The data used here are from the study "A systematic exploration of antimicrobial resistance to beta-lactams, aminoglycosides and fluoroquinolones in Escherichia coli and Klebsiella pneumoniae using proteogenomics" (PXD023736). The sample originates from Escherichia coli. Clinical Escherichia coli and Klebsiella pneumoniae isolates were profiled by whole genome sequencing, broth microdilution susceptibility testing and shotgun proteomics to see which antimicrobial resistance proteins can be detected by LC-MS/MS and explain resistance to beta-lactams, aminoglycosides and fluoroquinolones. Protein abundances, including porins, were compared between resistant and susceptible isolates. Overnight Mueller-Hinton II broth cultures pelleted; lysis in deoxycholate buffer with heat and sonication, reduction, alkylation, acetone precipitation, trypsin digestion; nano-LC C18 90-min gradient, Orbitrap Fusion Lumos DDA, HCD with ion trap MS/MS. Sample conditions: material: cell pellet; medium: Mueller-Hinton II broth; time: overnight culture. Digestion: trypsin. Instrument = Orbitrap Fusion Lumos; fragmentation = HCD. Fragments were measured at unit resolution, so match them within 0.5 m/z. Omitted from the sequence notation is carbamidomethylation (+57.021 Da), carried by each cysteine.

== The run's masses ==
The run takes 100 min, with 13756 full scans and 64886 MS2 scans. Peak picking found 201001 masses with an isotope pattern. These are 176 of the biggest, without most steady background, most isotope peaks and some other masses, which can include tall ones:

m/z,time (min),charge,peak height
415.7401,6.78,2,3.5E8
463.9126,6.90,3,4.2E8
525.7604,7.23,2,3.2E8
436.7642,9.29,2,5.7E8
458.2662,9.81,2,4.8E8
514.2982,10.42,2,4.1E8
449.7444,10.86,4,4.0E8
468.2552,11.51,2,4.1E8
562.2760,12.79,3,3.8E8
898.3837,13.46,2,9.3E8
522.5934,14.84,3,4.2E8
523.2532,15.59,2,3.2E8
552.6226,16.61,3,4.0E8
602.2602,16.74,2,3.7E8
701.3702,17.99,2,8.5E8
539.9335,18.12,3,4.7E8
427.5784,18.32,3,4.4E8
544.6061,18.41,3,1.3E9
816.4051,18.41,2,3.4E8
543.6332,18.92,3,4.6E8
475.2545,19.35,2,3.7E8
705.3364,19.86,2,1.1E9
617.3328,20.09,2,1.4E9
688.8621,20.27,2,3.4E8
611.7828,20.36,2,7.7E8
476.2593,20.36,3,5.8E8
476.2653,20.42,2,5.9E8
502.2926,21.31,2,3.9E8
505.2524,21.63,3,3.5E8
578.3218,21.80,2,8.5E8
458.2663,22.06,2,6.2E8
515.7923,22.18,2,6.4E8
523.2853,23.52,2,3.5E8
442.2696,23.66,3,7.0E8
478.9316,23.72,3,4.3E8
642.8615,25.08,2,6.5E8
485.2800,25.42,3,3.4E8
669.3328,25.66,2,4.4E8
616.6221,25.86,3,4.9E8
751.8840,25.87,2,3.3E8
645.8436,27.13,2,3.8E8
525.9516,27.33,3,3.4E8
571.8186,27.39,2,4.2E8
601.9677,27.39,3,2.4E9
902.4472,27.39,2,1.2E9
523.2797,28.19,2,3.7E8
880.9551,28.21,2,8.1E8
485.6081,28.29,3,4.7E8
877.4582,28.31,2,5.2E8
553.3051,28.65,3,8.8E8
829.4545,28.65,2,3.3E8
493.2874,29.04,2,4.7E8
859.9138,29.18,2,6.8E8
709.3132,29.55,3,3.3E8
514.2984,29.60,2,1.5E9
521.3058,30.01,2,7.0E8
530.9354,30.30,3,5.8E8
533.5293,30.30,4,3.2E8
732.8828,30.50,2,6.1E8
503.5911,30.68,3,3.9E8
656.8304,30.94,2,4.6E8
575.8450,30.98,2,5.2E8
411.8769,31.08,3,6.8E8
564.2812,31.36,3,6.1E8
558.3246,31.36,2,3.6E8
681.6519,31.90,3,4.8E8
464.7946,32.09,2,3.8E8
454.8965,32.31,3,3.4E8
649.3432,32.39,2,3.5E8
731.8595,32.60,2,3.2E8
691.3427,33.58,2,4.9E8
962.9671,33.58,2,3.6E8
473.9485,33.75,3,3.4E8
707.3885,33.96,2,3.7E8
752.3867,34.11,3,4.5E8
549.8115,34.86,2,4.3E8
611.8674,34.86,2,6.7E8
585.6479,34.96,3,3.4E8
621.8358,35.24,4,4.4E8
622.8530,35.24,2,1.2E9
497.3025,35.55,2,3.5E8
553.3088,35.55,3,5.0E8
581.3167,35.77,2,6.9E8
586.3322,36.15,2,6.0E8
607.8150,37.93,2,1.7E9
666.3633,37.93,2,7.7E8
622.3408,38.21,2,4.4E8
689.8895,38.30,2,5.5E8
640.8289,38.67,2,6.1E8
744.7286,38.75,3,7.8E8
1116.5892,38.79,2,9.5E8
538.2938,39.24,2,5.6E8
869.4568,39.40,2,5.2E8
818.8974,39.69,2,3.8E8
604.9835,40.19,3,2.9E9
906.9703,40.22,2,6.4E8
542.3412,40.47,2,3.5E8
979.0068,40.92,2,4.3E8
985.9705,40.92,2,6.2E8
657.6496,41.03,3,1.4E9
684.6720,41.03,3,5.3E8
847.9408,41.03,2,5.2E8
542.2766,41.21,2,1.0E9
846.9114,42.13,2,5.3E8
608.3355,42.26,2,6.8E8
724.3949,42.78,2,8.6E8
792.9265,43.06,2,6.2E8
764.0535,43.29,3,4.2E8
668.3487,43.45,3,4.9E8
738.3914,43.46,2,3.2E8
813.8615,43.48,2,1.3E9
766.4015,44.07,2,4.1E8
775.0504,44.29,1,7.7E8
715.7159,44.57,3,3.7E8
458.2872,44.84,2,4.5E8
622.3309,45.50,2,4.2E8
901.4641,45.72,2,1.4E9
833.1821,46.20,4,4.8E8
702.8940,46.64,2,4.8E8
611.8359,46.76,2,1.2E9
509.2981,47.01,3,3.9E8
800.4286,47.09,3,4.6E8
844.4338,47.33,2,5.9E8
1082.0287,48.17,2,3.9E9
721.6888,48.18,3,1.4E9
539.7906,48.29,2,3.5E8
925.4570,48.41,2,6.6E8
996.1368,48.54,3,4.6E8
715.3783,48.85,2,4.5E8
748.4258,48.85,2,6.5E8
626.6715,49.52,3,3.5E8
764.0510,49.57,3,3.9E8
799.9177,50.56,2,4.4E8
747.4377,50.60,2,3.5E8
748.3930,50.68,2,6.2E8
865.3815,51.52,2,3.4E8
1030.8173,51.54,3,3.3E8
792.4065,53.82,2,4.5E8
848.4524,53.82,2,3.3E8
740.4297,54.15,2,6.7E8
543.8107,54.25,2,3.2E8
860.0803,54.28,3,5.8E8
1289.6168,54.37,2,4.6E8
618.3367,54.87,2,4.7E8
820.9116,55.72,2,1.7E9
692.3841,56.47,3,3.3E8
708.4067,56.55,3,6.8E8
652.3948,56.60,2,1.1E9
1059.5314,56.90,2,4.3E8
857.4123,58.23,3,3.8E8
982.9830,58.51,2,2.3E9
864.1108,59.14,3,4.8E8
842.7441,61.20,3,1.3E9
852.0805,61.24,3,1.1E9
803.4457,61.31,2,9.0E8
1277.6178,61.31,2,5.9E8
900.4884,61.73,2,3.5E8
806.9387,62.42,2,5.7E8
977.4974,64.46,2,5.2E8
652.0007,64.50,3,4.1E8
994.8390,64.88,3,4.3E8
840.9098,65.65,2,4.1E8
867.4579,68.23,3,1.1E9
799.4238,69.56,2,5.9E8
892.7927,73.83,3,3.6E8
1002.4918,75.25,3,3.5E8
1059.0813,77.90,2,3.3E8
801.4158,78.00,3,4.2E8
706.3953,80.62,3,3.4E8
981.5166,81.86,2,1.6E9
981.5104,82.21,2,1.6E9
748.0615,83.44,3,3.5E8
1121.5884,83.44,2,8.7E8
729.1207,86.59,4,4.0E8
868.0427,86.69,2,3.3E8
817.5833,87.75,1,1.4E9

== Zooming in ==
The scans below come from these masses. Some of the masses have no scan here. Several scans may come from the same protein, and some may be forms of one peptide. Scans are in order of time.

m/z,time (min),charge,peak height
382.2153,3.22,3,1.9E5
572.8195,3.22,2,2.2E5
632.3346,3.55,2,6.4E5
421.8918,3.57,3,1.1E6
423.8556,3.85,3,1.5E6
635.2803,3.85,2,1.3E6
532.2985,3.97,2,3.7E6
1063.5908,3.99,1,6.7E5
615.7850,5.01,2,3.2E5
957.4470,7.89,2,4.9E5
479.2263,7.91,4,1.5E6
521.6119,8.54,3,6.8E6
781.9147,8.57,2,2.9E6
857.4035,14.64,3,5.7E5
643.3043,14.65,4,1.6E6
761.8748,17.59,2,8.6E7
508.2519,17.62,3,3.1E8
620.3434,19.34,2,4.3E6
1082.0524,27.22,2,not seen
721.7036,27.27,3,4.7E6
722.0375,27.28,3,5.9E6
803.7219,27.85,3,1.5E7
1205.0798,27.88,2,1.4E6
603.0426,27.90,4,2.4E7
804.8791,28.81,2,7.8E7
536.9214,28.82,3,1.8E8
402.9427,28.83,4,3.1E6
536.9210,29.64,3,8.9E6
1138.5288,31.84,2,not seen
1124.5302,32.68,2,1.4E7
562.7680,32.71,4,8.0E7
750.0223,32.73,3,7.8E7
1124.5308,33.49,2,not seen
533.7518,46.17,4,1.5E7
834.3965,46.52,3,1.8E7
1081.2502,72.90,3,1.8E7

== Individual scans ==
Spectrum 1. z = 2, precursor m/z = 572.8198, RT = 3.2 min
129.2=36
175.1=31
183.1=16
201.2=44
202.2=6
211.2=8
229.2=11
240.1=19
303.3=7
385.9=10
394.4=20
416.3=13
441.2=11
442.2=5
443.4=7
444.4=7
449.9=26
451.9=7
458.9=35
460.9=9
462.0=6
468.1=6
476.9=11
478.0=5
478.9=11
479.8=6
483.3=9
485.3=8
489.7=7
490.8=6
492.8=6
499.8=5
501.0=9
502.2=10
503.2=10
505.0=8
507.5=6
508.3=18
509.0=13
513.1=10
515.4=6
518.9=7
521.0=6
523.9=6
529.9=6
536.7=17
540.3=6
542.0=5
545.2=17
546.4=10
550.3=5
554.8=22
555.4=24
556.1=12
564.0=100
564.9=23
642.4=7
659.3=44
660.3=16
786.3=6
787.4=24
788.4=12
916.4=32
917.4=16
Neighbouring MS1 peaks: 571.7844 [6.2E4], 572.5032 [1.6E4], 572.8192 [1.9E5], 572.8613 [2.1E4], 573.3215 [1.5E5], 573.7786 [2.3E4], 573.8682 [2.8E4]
Matched peaks: 175.1 y1 | 303.3 y2 | 416.3 y3 | 545.2 y4 | 659.3 y5 | 787.4 y6 | 394.4 y6++ | 916.4 y7 | 458.9 y7++ | 508.3 y8++ | 642.4 y5-NH3 | 449.9 y7-H2O++ | 211.2 b2-H2O | 468.1 b4-H2O | 201.2 a2 | 564.0 parent-H2O++ | 660.3 y5 isotope | 788.4 y6 isotope | 917.4 y7 isotope
Candidate: EVEKNEIKR (very strong, 99%)
Protein: Uncharacterized protein YibL (yibL, P0ADL0)

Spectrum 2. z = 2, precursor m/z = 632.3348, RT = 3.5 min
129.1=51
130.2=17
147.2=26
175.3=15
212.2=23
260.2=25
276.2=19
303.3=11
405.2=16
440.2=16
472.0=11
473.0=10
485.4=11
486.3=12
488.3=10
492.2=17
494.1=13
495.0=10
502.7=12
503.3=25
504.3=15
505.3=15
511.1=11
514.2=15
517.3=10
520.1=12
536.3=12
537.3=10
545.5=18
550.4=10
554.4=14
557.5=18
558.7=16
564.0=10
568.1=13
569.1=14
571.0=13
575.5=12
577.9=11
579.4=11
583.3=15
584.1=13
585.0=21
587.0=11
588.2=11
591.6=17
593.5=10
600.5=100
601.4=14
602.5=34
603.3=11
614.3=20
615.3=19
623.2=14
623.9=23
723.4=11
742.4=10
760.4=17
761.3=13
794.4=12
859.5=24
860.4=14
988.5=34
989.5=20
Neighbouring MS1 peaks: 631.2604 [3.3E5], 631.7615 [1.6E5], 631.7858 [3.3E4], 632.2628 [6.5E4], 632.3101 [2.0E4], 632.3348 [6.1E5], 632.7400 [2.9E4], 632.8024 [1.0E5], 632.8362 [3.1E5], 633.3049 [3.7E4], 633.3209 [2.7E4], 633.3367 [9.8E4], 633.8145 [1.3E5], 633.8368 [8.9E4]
Matched peaks: 147.2 y1 | 260.2 y2 | 503.3 y4 | 760.4 y6 | 859.5 y7 | 988.5 y8 | 276.2 b2 | 405.2 b3 | 504.3 b4 | 129.1 y1-H2O | 486.3 b4-H2O or y4-NH3 | 860.4 y7 isotope | 989.5 y8 isotope
Candidate: M[Oxidation]KEVEKNEIK (very strong, 99%)
Protein: Uncharacterized protein YibL (yibL, P0ADL0)

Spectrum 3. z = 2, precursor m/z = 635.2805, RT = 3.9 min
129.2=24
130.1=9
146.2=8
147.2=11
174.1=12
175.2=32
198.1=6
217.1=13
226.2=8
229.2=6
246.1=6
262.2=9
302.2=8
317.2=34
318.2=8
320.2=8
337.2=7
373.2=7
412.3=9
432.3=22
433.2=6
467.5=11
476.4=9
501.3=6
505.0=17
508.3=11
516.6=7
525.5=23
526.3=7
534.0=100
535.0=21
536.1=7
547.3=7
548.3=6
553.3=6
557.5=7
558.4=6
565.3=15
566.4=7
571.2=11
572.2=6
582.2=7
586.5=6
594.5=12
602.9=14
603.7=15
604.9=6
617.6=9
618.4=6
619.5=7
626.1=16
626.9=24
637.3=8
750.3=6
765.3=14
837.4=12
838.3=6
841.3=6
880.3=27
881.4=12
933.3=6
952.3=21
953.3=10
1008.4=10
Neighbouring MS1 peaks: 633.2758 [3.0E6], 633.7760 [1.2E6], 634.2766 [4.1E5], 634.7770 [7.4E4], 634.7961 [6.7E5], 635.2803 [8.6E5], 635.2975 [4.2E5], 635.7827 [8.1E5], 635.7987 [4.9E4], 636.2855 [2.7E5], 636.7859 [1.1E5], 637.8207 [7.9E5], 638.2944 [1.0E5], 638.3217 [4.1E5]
Matched peaks: 147.2 y1 | 337.2 y2 | 508.3 y4 | 565.3 y5 | 765.3 y7 | 880.3 y8 | 1008.4 y9 | 505.0 y9++ | 262.2 b2 | 933.3 b9 | 129.2 y1-H2O | 320.2 y2-NH3 | 547.3 y5-H2O | 373.2 b3-NH3 | 626.1 parent-H2O++ | 566.4 y5 isotope | 881.4 y8 isotope
Candidate: M[Oxidation]NKDEAGGNW[Trp->Kynurenin]K (strong, 90%)
Protein: UPF0337 protein YjbJ (yjbJ, P68207)

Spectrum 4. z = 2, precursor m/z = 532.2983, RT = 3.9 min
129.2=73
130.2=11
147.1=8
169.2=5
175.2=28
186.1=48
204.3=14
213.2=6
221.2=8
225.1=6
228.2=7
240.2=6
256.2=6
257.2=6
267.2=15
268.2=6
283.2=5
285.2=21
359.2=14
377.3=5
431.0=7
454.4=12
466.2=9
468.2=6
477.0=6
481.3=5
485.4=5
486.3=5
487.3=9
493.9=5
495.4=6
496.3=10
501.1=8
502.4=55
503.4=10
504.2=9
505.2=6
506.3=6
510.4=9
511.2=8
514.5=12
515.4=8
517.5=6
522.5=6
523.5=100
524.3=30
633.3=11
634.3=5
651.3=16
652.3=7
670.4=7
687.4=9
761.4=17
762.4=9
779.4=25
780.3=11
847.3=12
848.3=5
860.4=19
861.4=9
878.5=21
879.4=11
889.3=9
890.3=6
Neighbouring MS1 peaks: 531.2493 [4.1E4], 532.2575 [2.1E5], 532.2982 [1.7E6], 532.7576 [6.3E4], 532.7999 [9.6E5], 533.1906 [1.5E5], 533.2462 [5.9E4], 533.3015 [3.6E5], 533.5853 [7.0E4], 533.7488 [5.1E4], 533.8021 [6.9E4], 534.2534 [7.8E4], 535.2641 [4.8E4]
Matched peaks: 147.1 y1 | 651.3 y5 | 779.4 y6 | 878.5 y7 | 186.1 b2 | 285.2 b3 | 670.4 b6 | 860.4 b7 | 129.2 y1-H2O | 377.3 y3-NH3 | 633.3 y5-H2O | 761.4 y6-H2O | 169.2 b2-NH3 | 267.2 b3-H2O | 257.2 a3 | 523.5 parent-H2O++ | 780.3 y6 isotope | 879.4 y7 isotope
Candidate: GKVKEQW[Trp->Kynurenin]GK (strong, 90%)
Protein: UPF0337 protein YjbJ (yjbJ, P68207)

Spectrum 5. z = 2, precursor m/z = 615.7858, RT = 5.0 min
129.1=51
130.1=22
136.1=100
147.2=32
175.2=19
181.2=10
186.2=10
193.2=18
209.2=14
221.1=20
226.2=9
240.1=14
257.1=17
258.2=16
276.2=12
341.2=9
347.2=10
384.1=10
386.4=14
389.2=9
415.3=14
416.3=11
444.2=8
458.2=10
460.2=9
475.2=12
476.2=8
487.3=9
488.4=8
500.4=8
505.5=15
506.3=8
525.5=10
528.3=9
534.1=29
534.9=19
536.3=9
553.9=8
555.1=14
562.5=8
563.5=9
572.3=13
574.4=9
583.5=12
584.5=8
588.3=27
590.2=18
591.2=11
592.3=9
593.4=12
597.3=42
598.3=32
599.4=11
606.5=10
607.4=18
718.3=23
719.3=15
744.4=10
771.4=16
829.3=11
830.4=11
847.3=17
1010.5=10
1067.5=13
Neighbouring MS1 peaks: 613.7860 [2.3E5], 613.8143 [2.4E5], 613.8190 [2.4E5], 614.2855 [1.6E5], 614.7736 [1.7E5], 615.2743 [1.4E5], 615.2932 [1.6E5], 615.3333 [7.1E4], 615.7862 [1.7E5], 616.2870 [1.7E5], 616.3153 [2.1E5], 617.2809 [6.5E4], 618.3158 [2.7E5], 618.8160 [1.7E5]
Matched peaks: 147.2 y1 | 276.2 y2 | 347.2 y3 | 847.3 y7 | 1010.5 y8 | 1067.5 y9 | 221.1 b2 | 384.1 b3 | 129.1 y1-H2O | 458.2 y4-H2O | 830.4 y7-NH3 | 193.2 a2
Candidate: YGYQKDQ[Deamidated]AEK (weak, 50%); else YGYQ[Deamidated]KDQAEK (weak, 45%)
Protein: UPF0337 protein YjbJ (yjbJ, P68207)

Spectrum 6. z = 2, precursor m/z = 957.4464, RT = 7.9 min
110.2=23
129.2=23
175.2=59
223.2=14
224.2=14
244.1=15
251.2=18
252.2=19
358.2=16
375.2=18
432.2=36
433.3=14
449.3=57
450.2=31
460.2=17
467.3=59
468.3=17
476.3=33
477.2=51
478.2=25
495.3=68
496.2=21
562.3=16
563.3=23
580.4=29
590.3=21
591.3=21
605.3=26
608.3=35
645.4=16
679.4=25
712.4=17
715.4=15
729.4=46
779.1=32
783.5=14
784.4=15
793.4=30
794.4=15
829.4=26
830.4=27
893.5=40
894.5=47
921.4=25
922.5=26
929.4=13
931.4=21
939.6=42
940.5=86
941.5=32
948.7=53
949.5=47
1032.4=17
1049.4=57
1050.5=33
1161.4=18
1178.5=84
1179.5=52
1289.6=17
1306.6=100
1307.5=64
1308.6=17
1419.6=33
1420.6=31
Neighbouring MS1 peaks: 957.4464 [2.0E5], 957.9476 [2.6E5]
Matched peaks: 175.2 y1 | 432.2 y3 | 679.4 y5 | 793.4 y6 | 921.4 y7 | 1049.4 y8 | 1178.5 y9 | 1306.6 y10 | 1419.6 y11 | 779.1 y12++ | 244.1 b2 | 358.2 b3 | 495.3 b4 | 608.3 b5 | 605.3 y4-NH3 | 1032.4 y8-NH3 | 1161.4 y9-NH3 | 1289.6 y10-NH3 | 477.2 b4-H2O | 590.3 b5-H2O | 591.3 b5-NH3 | 580.4 a5 | 948.7 parent-H2O++ | 110.2 immonium H | 433.3 y3 isotope | 496.2 b4 isotope | 794.4 y6 isotope | 1050.5 y8 isotope | 1179.5 y9 isotope | 1307.5 y10 isotope | 1420.6 y11 isotope
Candidate: ENNHLKEQQNGW[Trp->Kynurenin]QER (strong, 90%)
Protein: Cell division protein ZapB (zapB, P0AF38)

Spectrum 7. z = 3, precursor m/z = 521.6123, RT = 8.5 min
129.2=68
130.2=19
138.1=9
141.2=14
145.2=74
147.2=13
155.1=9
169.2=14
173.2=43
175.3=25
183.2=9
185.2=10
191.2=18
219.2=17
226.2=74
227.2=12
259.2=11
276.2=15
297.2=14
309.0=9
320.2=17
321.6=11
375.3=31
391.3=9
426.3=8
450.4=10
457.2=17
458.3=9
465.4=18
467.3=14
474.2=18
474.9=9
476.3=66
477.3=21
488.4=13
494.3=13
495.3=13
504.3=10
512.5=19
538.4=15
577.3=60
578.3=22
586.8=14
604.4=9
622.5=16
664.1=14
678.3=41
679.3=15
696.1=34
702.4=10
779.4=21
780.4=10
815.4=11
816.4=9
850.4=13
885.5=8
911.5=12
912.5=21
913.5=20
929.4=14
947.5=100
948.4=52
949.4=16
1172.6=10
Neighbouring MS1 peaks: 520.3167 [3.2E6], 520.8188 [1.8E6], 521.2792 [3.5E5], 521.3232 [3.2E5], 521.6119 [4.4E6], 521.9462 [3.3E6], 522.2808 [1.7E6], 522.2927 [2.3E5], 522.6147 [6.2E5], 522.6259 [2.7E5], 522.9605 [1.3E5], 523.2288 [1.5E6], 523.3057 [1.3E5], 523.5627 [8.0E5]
Matched peaks: 175.3 y1 | 276.2 y2 | 375.3 y3 | 476.3 y4 | 577.3 y5 | 678.3 y6 | 779.4 y7 | 850.4 y8 | 947.5 y9 | 474.2 y9++ | 538.4 y10++ | 1172.6 y11 | 586.8 y11++ | 622.5 y12++ | 696.1 y13++ | 173.2 b2 | 320.2 b3 | 391.3 b4 | 885.5 b9 | 465.4 y9-H2O++ | 155.1 b2-H2O | 145.2 a2 | 477.3 y4 isotope | 578.3 y5 isotope | 679.3 y6 isotope | 780.4 y7 isotope | 948.4 y9 isotope
Candidate: TAM[Oxidation]APKPATTTTVTR (very strong, 99%)
Protein: UPF0441 protein YgiB (ygiB, Q8XBP4)

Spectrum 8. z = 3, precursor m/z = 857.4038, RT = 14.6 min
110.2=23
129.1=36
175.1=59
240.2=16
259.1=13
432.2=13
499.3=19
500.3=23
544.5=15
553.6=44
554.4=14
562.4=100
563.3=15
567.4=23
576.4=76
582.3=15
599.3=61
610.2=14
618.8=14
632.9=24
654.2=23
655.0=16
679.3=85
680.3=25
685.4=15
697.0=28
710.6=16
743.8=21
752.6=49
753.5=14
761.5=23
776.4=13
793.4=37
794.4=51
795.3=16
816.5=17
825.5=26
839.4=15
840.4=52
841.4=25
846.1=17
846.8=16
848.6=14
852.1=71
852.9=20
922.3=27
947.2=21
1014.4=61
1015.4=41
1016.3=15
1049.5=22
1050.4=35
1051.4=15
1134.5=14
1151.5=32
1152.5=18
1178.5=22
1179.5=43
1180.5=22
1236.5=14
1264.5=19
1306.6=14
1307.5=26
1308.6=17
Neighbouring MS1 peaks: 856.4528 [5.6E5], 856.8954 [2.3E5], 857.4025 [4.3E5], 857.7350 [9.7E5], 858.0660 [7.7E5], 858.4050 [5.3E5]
Compared with scan 6, the neutral mass is about 656.31 Da heavier. The peaks in common include scan 6's y1, y3, y5, y6, y8, y9 and y10. Moved by the same mass: that scan's b3 to 1014.4 (b8 here), b4 to 1151.5 (b9 here), b5 to 1264.5 (b10 here).
Matched peaks: 175.1 y1 | 432.2 y3 | 679.3 y5 | 793.4 y6 | 1049.5 y8 | 1178.5 y9 | 1306.6 y10 | 654.2 y10++ | 710.6 y11++ | 259.1 b2 | 1014.4 b8 | 1151.5 b9 | 576.4 b9++ | 1264.5 b10 | 632.9 b10++ | 697.0 b11++ | 761.5 b12++ | 825.5 b13++ | 776.4 y6-NH3 | 816.5 b13-H2O++ | 1134.5 b9-NH3 or b18++ | 110.2 immonium H | 680.3 y5 isotope | 1015.4 b8 isotope | 1152.5 b9 isotope
Candidate: EELERENNHLKEQQNGW[Trp->Kynurenin]QER (strong, 85%)
Protein: Cell division protein ZapB (zapB, P0AF38)

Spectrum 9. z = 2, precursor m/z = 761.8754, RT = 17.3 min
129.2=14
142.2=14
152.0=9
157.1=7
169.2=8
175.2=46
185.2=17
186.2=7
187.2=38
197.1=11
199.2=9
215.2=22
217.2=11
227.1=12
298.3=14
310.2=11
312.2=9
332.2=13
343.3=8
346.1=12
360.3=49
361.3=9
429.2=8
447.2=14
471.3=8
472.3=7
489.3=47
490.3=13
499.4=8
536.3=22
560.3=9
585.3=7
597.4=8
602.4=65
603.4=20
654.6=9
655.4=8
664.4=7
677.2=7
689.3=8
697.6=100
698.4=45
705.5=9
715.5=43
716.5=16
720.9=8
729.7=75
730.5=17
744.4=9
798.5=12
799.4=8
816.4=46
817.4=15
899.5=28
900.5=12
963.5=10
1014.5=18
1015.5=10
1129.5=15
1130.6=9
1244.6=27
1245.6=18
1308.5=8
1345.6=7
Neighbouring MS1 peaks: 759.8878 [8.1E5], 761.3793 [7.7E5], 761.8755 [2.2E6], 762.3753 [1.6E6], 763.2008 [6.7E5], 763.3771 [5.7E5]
Matched peaks: 175.2 y1 | 360.3 y3 | 489.3 y4 | 602.4 y5 | 715.5 y6 | 816.4 y7 | 963.5 y8 | 597.4 y10++ | 1308.5 y11 | 705.5 y12++ | 215.2 b2 | 560.3 b5 | 157.1 y1-H2O | 343.3 y3-NH3 | 471.3 y4-H2O | 585.3 y5-NH3 | 197.1 b2-H2O | 312.2 b3-H2O | 689.3 b6-H2O | 187.2 a2 | 361.3 y3 isotope | 490.3 y4 isotope | 603.4 y5 isotope | 716.5 y6 isotope | 817.4 y7 isotope
Candidate: LTDDDM[Oxidation]TIIEGKR (very strong, 99%)
Protein: UPF0337 protein YjbJ (yjbJ, P68207)

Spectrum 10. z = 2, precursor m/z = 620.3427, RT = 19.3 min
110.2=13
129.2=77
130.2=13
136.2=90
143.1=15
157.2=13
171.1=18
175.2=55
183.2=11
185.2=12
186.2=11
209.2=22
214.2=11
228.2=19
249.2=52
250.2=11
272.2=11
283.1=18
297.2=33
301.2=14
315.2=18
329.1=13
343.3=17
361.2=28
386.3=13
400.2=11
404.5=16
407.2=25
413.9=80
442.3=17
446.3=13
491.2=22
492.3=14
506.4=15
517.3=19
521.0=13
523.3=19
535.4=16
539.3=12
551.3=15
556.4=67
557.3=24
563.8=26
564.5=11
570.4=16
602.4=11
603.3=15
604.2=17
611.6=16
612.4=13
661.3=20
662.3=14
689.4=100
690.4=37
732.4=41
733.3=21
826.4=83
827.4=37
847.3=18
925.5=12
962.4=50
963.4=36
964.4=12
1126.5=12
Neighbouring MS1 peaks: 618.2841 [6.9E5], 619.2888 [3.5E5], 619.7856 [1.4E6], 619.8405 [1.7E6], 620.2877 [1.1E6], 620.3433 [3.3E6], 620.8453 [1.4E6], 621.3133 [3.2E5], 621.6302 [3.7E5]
Matched peaks: 175.2 y1 | 446.3 y4 | 517.3 y5 | 689.4 y7 | 826.4 y8 | 413.9 y8++ | 925.5 y9 | 535.4 y11++ | 1126.5 y12 | 563.8 y12++ | 171.1 b2 | 228.2 b3 | 315.2 b4 | 551.3 b6 | 297.2 b4-H2O | 604.2 b7-H2O | 143.1 a2 | 386.3 a5 | 611.6 parent-H2O++ | 110.2 immonium H | 690.4 y7 isotope | 827.4 y8 isotope
Candidate: LGGSVHATAGTLR (very strong, 99%)
Protein: Uncharacterized lipoprotein YbjP (ybjP, P75818)

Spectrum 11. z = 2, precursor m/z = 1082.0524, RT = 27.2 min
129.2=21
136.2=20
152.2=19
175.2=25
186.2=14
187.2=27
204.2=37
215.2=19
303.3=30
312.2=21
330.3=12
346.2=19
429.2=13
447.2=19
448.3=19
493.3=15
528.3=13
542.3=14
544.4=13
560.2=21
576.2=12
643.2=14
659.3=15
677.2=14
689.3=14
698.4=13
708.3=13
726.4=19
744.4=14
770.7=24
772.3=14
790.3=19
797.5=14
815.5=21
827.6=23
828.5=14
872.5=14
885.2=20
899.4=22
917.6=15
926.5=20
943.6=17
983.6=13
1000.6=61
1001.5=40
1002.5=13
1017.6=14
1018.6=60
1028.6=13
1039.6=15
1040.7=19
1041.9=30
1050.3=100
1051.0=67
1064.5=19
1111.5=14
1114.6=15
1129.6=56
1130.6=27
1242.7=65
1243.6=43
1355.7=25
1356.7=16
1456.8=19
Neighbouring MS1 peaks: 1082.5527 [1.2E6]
Compared with scan 9, the neutral mass is about 640.35 Da heavier. The peaks in common include that scan's b2 and b5. Moved by the same mass: that scan's y1 to 815.5 (y7 here), y3 to 1000.6 (y9 here), y4 to 1129.6 (y10 here), y5 to 1242.7 (y11 here), y6 to 1355.7 (y12 here).
Matched peaks: 204.2 y2 | 303.3 y3 | 544.4 y5 | 659.3 y6 | 815.5 y7 | 943.6 y8 | 1000.6 y9 | 1129.6 y10 | 1242.7 y11 | 1355.7 y12 | 1456.8 y13 | 917.6 y16++ | 215.2 b2 | 330.3 b3 | 560.2 b5 | 129.2 y1-H2O | 186.2 y2-H2O | 797.5 y7-H2O | 983.6 y9-NH3 | 312.2 b3-H2O | 542.3 b5-H2O | 689.3 b6-H2O | 790.3 b7-H2O | 187.2 a2 | 1001.5 y9 isotope | 1130.6 y10 isotope | 1243.6 y11 isotope | 1356.7 y12 isotope
Candidate: LTDDDM[Oxidation]TIIEGKRDQLVGK (very strong, 99%)
Protein: UPF0337 protein YjbJ (yjbJ, P68207)

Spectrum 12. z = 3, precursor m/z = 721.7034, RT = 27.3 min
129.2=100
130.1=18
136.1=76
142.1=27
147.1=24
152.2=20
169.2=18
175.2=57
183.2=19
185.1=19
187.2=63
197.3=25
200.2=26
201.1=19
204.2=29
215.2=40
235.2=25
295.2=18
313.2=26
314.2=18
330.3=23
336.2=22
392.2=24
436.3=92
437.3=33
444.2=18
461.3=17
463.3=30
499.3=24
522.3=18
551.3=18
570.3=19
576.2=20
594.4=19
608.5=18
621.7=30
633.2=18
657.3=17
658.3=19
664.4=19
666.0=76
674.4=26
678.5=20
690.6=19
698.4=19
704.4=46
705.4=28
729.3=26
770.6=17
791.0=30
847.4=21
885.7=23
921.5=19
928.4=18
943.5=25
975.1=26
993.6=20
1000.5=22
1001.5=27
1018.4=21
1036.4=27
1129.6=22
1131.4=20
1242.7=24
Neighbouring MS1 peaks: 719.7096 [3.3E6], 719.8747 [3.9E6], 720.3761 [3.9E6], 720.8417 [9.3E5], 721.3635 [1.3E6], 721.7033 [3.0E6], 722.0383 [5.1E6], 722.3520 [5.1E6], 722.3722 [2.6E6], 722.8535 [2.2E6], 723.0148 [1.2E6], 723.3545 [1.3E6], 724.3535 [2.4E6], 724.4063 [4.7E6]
Same neutral mass as scan 11, at another charge and at about the same time. Shared peaks include that scan's b2, b3, y2, y8, y9, y10 and y11.
Matched peaks: 147.1 y1 | 204.2 y2 | 152.2 y3++ | 943.5 y8 | 1000.5 y9 | 1129.6 y10 | 1242.7 y11 | 678.5 y12++ | 729.3 y13++ | 975.1 y17++ | 215.2 b2 | 330.3 b3 | 921.5 b8 | 129.2 y1-H2O | 666.0 b12-H2O++ | 187.2 a2
Candidate: LTDDDM[Oxidation]TIIEGKRDQLVGK (very strong, 99%)
Protein: UPF0337 protein YjbJ (yjbJ, P68207)

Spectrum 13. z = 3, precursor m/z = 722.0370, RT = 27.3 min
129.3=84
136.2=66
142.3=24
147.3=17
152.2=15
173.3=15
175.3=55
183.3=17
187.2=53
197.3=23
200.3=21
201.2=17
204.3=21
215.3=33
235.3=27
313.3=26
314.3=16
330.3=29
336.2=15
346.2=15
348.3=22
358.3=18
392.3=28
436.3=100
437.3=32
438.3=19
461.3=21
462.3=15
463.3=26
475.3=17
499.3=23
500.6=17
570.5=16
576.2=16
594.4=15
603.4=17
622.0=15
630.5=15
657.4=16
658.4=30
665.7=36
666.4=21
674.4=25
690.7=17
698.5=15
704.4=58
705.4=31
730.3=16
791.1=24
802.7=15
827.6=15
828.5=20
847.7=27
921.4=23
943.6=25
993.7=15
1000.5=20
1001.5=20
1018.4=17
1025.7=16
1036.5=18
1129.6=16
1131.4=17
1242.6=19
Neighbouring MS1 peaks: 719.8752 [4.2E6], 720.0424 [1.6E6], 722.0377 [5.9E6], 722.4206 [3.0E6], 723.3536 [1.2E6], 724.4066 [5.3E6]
Matched peaks: 147.3 y1 | 204.3 y2 | 152.2 y3++ | 943.6 y8 | 1129.6 y10 | 1242.6 y11 | 622.0 y11++ | 802.7 y14++ | 1025.7 y18++ | 215.3 b2 | 330.3 b3 | 921.4 b8 | 129.3 y1-H2O | 197.3 b2-H2O | 187.2 a2
Candidate: LTDDDM[Oxidation]TIIEGKRDQLVGK picked at isotope +1 (very strong, 99%)
Protein: UPF0337 protein YjbJ (yjbJ, P68207)

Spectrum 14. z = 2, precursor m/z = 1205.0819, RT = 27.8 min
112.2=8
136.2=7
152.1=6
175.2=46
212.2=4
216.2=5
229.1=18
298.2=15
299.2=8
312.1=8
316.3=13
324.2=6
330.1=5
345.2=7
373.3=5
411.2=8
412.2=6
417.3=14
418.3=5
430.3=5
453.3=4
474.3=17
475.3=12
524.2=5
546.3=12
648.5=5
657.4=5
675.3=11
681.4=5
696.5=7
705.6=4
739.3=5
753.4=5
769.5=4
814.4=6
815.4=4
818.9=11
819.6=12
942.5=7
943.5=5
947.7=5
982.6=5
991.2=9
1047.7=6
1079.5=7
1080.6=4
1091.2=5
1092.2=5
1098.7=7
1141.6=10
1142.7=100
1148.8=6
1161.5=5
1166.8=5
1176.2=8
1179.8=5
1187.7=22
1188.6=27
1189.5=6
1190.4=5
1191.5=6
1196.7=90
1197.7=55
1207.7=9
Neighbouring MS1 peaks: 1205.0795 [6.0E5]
Matched peaks: 175.2 y1 | 417.3 y3 | 546.3 y4 | 675.3 y5 | 648.5 y10++ | 769.5 y12++ | 818.9 y13++ | 947.7 y15++ | 991.2 y16++ | 1047.7 y17++ | 1091.2 y18++ | 229.1 b2 | 316.3 b3 | 657.4 y5-H2O | 814.4 y6-NH3 | 942.5 y7-NH3 | 1079.5 y8-NH3 | 1207.7 y9-NH3 | 212.2 b2-NH3 | 298.2 b3-H2O | 411.2 b4-H2O | 418.3 y3 isotope | 943.5 y7-NH3 isotope | 1080.6 y8-NH3 isotope
Candidate: NNSLSQEVQNAQHQREELER (very strong, 99%)
Protein: Cell division protein ZapB (zapB, P0AF38)

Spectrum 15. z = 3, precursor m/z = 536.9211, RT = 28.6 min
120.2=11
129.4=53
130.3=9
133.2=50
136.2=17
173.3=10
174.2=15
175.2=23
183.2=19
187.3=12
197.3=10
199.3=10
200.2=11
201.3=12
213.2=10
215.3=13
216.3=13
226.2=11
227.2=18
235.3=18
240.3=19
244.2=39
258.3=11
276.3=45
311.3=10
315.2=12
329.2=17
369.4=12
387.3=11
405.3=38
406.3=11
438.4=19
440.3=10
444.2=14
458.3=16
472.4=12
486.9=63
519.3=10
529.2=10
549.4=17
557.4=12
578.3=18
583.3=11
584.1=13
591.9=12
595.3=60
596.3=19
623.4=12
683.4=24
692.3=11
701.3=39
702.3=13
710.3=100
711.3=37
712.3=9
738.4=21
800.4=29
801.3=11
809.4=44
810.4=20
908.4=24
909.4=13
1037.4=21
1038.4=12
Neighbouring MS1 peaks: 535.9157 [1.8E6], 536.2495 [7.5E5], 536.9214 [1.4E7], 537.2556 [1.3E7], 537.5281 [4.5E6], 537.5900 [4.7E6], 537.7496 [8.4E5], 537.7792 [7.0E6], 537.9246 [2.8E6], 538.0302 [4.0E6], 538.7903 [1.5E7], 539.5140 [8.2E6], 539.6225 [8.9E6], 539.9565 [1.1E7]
Matched peaks: 175.2 y1 | 276.3 y2 | 595.3 y4 | 710.3 y5 | 809.4 y6 | 908.4 y7 | 1037.4 y8 | 519.3 y8++ | 583.3 y9++ | 683.4 y11++ | 244.2 b2 | 315.2 b3 | 444.2 b4 | 701.3 b6 | 800.4 b7 | 258.3 y2-H2O | 387.3 y3-H2O | 692.3 y5-H2O | 405.3 y3 or y6++ | 596.3 y4 isotope | 702.3 b6 isotope | 711.3 y5 isotope | 801.3 b7 isotope | 810.4 y6 isotope | 909.4 y7 isotope | 1038.4 y8 isotope
Candidate: DQAEKEVVDW[Trp->Kynurenin]ETR (strong, 90%)
Protein: UPF0337 protein YjbJ (yjbJ, P68207)

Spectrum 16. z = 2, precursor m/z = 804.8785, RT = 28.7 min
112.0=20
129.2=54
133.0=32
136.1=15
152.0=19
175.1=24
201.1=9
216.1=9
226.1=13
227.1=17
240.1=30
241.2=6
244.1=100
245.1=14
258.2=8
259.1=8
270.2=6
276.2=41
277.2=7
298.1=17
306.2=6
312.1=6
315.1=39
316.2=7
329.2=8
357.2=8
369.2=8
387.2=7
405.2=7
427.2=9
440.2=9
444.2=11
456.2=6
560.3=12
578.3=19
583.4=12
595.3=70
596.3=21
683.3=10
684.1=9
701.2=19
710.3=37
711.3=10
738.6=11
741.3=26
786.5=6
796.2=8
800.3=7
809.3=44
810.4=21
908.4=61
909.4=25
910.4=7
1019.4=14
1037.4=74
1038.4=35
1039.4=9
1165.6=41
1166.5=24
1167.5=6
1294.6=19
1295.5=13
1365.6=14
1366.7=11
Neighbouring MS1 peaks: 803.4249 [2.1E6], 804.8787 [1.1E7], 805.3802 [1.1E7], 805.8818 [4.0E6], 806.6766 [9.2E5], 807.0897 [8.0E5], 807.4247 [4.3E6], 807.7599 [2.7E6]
Same neutral mass as scan 15, in a different charge state and at about the same time. The peaks in common include scan 15's y1, y2, y4, y5, y6, y7, y8 and y9++.
Matched peaks: 175.1 y1 | 276.2 y2 | 405.2 y3 | 595.3 y4 | 710.3 y5 | 809.3 y6 | 908.4 y7 | 1037.4 y8 | 1165.6 y9 | 583.4 y9++ | 1294.6 y10 | 1365.6 y11 | 244.1 b2 | 315.1 b3 | 444.2 b4 | 701.2 b6 | 800.3 b7 | 258.2 y2-H2O | 387.2 y3-H2O | 578.3 y4-NH3 | 1019.4 y8-H2O | 226.1 b2-H2O | 227.1 b2-NH3 | 298.1 b3-NH3 | 427.2 b4-NH3 | 216.1 a2 | 683.3 b6-H2O or y11++ | 596.3 y4 isotope | 711.3 y5 isotope | 810.4 y6 isotope | 909.4 y7 isotope | 1038.4 y8 isotope | 1166.5 y9 isotope | 1295.5 y10 isotope | 1366.7 y11 isotope
Candidate: DQAEKEVVDW[Trp->Kynurenin]ETR (strong, 90%)
Protein: UPF0337 protein YjbJ (yjbJ, P68207)

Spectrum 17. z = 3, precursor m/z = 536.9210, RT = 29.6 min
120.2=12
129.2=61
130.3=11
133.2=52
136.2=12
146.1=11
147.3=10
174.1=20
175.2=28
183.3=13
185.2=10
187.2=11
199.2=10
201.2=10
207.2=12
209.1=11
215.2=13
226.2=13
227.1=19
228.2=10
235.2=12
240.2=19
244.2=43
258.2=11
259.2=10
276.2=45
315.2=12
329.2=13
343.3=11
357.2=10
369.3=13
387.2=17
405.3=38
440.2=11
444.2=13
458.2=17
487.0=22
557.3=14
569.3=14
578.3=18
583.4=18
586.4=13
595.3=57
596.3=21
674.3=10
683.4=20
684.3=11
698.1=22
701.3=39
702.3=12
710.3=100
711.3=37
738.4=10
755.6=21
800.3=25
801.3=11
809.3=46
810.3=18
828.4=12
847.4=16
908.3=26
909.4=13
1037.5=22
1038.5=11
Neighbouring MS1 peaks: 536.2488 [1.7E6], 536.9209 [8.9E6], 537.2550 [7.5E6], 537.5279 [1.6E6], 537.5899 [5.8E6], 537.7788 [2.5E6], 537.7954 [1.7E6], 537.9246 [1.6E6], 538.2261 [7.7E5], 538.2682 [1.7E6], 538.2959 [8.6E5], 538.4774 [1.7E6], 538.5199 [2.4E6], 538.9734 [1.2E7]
Same precursor as scan 15. Shared peaks include that scan's y1, y2, y4, y5, y6, y8, y9++ and y11++.
Matched peaks: 175.2 y1 | 276.2 y2 | 595.3 y4 | 710.3 y5 | 809.3 y6 | 1037.5 y8 | 583.4 y9++ | 683.4 y11++ | 244.2 b2 | 315.2 b3 | 444.2 b4 | 701.3 b6 | 800.3 b7 | 387.2 y3-H2O | 578.3 y4-NH3 | 405.3 y3 or y6++ | 596.3 y4 isotope | 702.3 b6 isotope | 711.3 y5 isotope | 801.3 b7 isotope | 810.3 y6 isotope | 1038.5 y8 isotope
Candidate: DQAEKEVVDW[Trp->Kynurenin]ETR (strong, 90%)
Protein: UPF0337 protein YjbJ (yjbJ, P68207)

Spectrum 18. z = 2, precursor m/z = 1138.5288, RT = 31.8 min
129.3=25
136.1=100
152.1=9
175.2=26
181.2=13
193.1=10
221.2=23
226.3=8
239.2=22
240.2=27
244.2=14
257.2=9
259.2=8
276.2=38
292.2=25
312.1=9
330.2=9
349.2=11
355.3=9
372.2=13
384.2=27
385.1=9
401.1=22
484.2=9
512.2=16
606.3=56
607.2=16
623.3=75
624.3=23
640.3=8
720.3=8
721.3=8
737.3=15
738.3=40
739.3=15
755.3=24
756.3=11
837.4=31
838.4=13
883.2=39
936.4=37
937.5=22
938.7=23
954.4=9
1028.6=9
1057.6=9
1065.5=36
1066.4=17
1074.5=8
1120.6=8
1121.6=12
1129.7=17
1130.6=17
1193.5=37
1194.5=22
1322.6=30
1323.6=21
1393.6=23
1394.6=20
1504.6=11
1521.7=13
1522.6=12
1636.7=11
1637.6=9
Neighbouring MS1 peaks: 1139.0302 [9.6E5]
Matched peaks: 175.2 y1 | 276.2 y2 | 623.3 y4 | 738.3 y5 | 837.4 y6 | 936.4 y7 | 1065.5 y8 | 1193.5 y9 | 1322.6 y10 | 1393.6 y11 | 1521.7 y12 | 1636.7 y13 | 883.2 y14++ | 1028.6 y16++ | 221.2 b2 | 384.2 b3 | 512.2 b4 | 640.3 b5 | 755.3 b6 | 954.4 b8 | 606.3 b10++ | 259.2 y2-NH3 | 737.3 b6-H2O | 193.1 a2 | 484.2 a4 | 720.3 y5-H2O or b12++ | 1129.7 parent-H2O++ | 385.1 b3 isotope | 624.3 y4 isotope | 739.3 y5 isotope | 756.3 b6 isotope | 838.4 y6 isotope | 1394.6 y11 isotope | 1522.6 y12 isotope | 1637.6 y13 isotope
Candidate: YGYQKDQAEKEVVDW[Dioxidation]ETR (strong, 90%)
Protein: UPF0337 protein YjbJ (yjbJ, P68207)

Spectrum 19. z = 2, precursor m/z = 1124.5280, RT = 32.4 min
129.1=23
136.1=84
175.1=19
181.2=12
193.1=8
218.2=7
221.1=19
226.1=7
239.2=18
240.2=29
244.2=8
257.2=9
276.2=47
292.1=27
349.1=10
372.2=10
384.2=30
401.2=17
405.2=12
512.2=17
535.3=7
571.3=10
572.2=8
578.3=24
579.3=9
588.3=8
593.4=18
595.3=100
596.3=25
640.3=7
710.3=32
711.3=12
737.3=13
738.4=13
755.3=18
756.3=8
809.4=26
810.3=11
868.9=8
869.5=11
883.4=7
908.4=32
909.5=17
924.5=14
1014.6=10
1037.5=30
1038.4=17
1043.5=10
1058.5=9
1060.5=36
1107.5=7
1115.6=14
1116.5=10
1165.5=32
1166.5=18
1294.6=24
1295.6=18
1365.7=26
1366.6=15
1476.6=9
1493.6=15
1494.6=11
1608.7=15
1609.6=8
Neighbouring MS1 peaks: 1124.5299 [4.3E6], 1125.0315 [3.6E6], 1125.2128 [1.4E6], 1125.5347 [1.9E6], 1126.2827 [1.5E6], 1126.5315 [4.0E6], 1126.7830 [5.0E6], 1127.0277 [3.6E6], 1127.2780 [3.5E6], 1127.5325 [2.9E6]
Against scan 16, the neutral mass is about 639.30 Da heavier. The peaks in common include that scan's y4, y5, y6, y7, y8, y9, y10 and y11. Moved by the same mass: scan 16's b2 to 883.4 (b7 here).
Matched peaks: 175.1 y1 | 276.2 y2 | 405.2 y3 | 595.3 y4 | 710.3 y5 | 809.4 y6 | 908.4 y7 | 1037.5 y8 | 1165.5 y9 | 1294.6 y10 | 1365.7 y11 | 1493.6 y12 | 1608.7 y13 | 868.9 y14++ | 1014.6 y16++ | 221.1 b2 | 384.2 b3 | 512.2 b4 | 640.3 b5 | 755.3 b6 | 883.4 b7 | 578.3 y4-NH3 | 1476.6 y12-NH3 | 737.3 b6-H2O | 193.1 a2 | 738.4 b6-NH3 or y12-H2O++ | 1115.6 parent-H2O++ | 579.3 y4-NH3 isotope | 596.3 y4 isotope | 711.3 y5 isotope | 756.3 b6 isotope | 810.3 y6 isotope | 909.5 y7 isotope | 1038.4 y8 isotope | 1166.5 y9 isotope | 1295.6 y10 isotope | 1366.6 y11 isotope | 1494.6 y12 isotope | 1609.6 y13 isotope
Candidate: YGYQKDQAEKEVVDW[Trp->Kynurenin]ETR (strong, 90%)
Protein: UPF0337 protein YjbJ (yjbJ, P68207)

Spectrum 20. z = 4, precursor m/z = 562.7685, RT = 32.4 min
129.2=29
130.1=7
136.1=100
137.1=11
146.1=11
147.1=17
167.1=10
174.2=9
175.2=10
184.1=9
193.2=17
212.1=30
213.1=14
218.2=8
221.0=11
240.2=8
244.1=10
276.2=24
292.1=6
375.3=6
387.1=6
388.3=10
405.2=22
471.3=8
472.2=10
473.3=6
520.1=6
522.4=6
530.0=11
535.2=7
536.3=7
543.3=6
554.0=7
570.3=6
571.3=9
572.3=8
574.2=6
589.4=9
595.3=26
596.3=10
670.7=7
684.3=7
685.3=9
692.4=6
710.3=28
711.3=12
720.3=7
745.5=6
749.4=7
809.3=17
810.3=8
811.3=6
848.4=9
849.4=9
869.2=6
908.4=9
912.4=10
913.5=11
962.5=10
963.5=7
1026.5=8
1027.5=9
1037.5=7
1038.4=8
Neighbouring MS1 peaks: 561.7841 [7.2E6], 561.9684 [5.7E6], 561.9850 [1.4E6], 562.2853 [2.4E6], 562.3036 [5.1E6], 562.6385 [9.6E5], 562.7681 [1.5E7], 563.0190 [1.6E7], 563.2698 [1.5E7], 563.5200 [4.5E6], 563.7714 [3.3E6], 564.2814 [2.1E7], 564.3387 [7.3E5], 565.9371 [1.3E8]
Same neutral mass as scan 19, in a different charge state and at about the same time. The peaks in common include scan 19's y1, y2, y3, y4, y5, y6, y7 and y14++.
Matched peaks: 175.2 y1 | 276.2 y2 | 405.2 y3 | 595.3 y4 | 710.3 y5 | 809.3 y6 | 908.4 y7 | 869.2 y14++ | 221.0 b2 | 720.3 b12++ | 387.1 y3-H2O | 913.5 b15-H2O++ | 136.1 immonium Y | 596.3 y4 isotope | 711.3 y5 isotope | 810.3 y6 isotope
Candidate: YGYQKDQAEKEVVDW[Trp->Kynurenin]ETR (strong, 90%)
Protein: UPF0337 protein YjbJ (yjbJ, P68207)

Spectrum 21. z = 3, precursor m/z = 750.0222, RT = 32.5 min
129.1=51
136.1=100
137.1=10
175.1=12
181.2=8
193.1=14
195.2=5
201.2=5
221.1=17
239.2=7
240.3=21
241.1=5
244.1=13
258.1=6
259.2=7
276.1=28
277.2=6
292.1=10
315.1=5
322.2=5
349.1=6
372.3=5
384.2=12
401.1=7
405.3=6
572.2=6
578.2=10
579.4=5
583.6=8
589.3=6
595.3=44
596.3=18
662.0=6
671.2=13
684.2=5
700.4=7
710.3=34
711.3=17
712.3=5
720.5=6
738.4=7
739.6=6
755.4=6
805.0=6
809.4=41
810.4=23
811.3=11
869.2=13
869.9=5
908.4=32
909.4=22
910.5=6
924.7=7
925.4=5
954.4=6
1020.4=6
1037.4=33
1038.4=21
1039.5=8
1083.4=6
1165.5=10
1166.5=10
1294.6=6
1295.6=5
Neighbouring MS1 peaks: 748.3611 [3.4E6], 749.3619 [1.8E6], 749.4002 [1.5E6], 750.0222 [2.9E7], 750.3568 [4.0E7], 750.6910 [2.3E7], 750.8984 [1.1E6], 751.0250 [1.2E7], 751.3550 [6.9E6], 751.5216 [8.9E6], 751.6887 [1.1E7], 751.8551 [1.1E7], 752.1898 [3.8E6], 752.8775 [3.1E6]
Same neutral mass as scan 20, in a different charge state and at about the same time. Shared peaks include that scan's b12++, y1, y2, y4, y5, y6, y7 and y14++.
Matched peaks: 175.1 y1 | 276.1 y2 | 595.3 y4 | 710.3 y5 | 809.4 y6 | 908.4 y7 | 1037.4 y8 | 1165.5 y9 | 583.6 y9++ | 1294.6 y10 | 805.0 y13++ | 869.2 y14++ | 221.1 b2 | 384.2 b3 | 755.4 b6 | 954.4 b8 | 1083.4 b9 | 720.5 b12++ | 258.1 y2-H2O | 259.2 y2-NH3 | 578.2 y4-NH3 | 1020.4 y8-NH3 | 193.1 a2 | 136.1 immonium Y | 596.3 y4 isotope | 711.3 y5 isotope | 810.4 y6 isotope | 909.4 y7 isotope | 1038.4 y8 isotope | 1295.6 y10 isotope
Candidate: YGYQKDQAEKEVVDW[Trp->Kynurenin]ETR (strong, 90%)
Protein: UPF0337 protein YjbJ (yjbJ, P68207)

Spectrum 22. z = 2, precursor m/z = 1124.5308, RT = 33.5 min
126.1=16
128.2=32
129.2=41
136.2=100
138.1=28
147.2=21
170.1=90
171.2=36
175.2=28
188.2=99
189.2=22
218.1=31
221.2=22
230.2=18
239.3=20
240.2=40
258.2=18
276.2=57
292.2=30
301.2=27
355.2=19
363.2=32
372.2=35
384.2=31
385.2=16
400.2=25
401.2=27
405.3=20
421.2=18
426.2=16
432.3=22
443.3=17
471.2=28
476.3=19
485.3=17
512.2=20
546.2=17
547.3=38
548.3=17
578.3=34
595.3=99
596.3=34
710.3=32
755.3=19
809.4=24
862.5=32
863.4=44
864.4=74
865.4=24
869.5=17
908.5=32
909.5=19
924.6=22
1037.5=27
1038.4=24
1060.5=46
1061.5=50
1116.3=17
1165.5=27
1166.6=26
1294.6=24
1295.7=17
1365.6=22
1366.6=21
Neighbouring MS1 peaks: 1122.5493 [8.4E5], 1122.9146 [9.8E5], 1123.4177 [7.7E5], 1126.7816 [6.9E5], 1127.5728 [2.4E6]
Same neutral mass as scan 20, in a different charge state. Shared peaks include scan 20's b2, y1, y2, y3, y4, y5, y6 and y7.
Matched peaks: 175.2 y1 | 276.2 y2 | 405.3 y3 | 595.3 y4 | 710.3 y5 | 809.4 y6 | 908.5 y7 | 1037.5 y8 | 1165.5 y9 | 1294.6 y10 | 1365.6 y11 | 221.2 b2 | 384.2 b3 | 512.2 b4 | 755.3 b6 | 258.2 y2-H2O | 578.3 y4-NH3 | 596.3 y4 isotope | 909.5 y7 isotope | 1295.7 y10 isotope | 1366.6 y11 isotope
Candidate: YGYQKDQAEKEVVDW[Trp->Kynurenin]ETR (strong, 90%)
Protein: UPF0337 protein YjbJ (yjbJ, P68207)

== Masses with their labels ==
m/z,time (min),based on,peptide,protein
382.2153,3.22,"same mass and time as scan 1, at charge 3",EVEKNEIKR,yibL
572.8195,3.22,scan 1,EVEKNEIKR,yibL
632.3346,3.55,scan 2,M[Oxidation]KEVEKNEIK,yibL
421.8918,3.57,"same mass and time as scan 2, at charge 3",M[Oxidation]KEVEKNEIK,yibL
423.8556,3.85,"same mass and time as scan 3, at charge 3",M[Oxidation]NKDEAGGNW[Trp->Kynurenin]K,yjbJ
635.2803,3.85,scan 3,M[Oxidation]NKDEAGGNW[Trp->Kynurenin]K,yjbJ
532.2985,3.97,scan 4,GKVKEQW[Trp->Kynurenin]GK,yjbJ
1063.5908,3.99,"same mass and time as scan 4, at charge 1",GKVKEQW[Trp->Kynurenin]GK,yjbJ
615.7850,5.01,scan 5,YGYQKDQ[Deamidated]AEK (site uncertain),yjbJ
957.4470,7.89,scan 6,ENNHLKEQQNGW[Trp->Kynurenin]QER,zapB
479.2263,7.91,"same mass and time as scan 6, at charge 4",ENNHLKEQQNGW[Trp->Kynurenin]QER,zapB
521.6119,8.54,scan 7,TAM[Oxidation]APKPATTTTVTR,ygiB
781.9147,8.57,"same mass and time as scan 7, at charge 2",TAM[Oxidation]APKPATTTTVTR,ygiB
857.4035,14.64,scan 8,EELERENNHLKEQQNGW[Trp->Kynurenin]QER,zapB
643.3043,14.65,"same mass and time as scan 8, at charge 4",EELERENNHLKEQQNGW[Trp->Kynurenin]QER,zapB
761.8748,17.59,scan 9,LTDDDM[Oxidation]TIIEGKR,yjbJ
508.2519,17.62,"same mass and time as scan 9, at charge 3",LTDDDM[Oxidation]TIIEGKR,yjbJ
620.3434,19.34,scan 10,LGGSVHATAGTLR,ybjP
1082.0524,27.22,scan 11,LTDDDM[Oxidation]TIIEGKRDQLVGK,yjbJ
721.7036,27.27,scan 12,LTDDDM[Oxidation]TIIEGKRDQLVGK,yjbJ
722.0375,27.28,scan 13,LTDDDM[Oxidation]TIIEGKRDQLVGK picked at isotope +1,yjbJ
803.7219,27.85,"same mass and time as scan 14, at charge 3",NNSLSQEVQNAQHQREELER,zapB
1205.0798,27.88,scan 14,NNSLSQEVQNAQHQREELER,zapB
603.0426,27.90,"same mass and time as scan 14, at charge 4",NNSLSQEVQNAQHQREELER,zapB
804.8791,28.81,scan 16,DQAEKEVVDW[Trp->Kynurenin]ETR,yjbJ
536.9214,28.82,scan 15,DQAEKEVVDW[Trp->Kynurenin]ETR,yjbJ
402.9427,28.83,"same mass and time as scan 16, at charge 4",DQAEKEVVDW[Trp->Kynurenin]ETR,yjbJ
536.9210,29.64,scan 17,DQAEKEVVDW[Trp->Kynurenin]ETR,yjbJ
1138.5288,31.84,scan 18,YGYQKDQAEKEVVDW[Dioxidation]ETR,yjbJ
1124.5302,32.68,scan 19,YGYQKDQAEKEVVDW[Trp->Kynurenin]ETR,yjbJ
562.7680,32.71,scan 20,YGYQKDQAEKEVVDW[Trp->Kynurenin]ETR,yjbJ
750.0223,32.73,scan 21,YGYQKDQAEKEVVDW[Trp->Kynurenin]ETR,yjbJ
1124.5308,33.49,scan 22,YGYQKDQAEKEVVDW[Trp->Kynurenin]ETR,yjbJ
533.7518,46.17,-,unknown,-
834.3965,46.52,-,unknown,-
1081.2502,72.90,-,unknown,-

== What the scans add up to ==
- Scans 1 and 2: 2 peptides of Uncharacterized protein YibL (yibL, P0ADL0). These scans cover residues 1-11 of its 120 residues.
- Scans 3, 4, 5, 9, 11, 12, 13, 15, 16, 17, 18, 19, 20, 21 and 22: 7 peptides of UPF0337 protein YjbJ (yjbJ, P68207). These scans cover residues 1-11, 15-42 and 47-64 of its 69 residues.
- Scans 6, 8 and 14: 3 peptides of Cell division protein ZapB (zapB, P0AF38). These scans cover residues 36-70 of its 81 residues.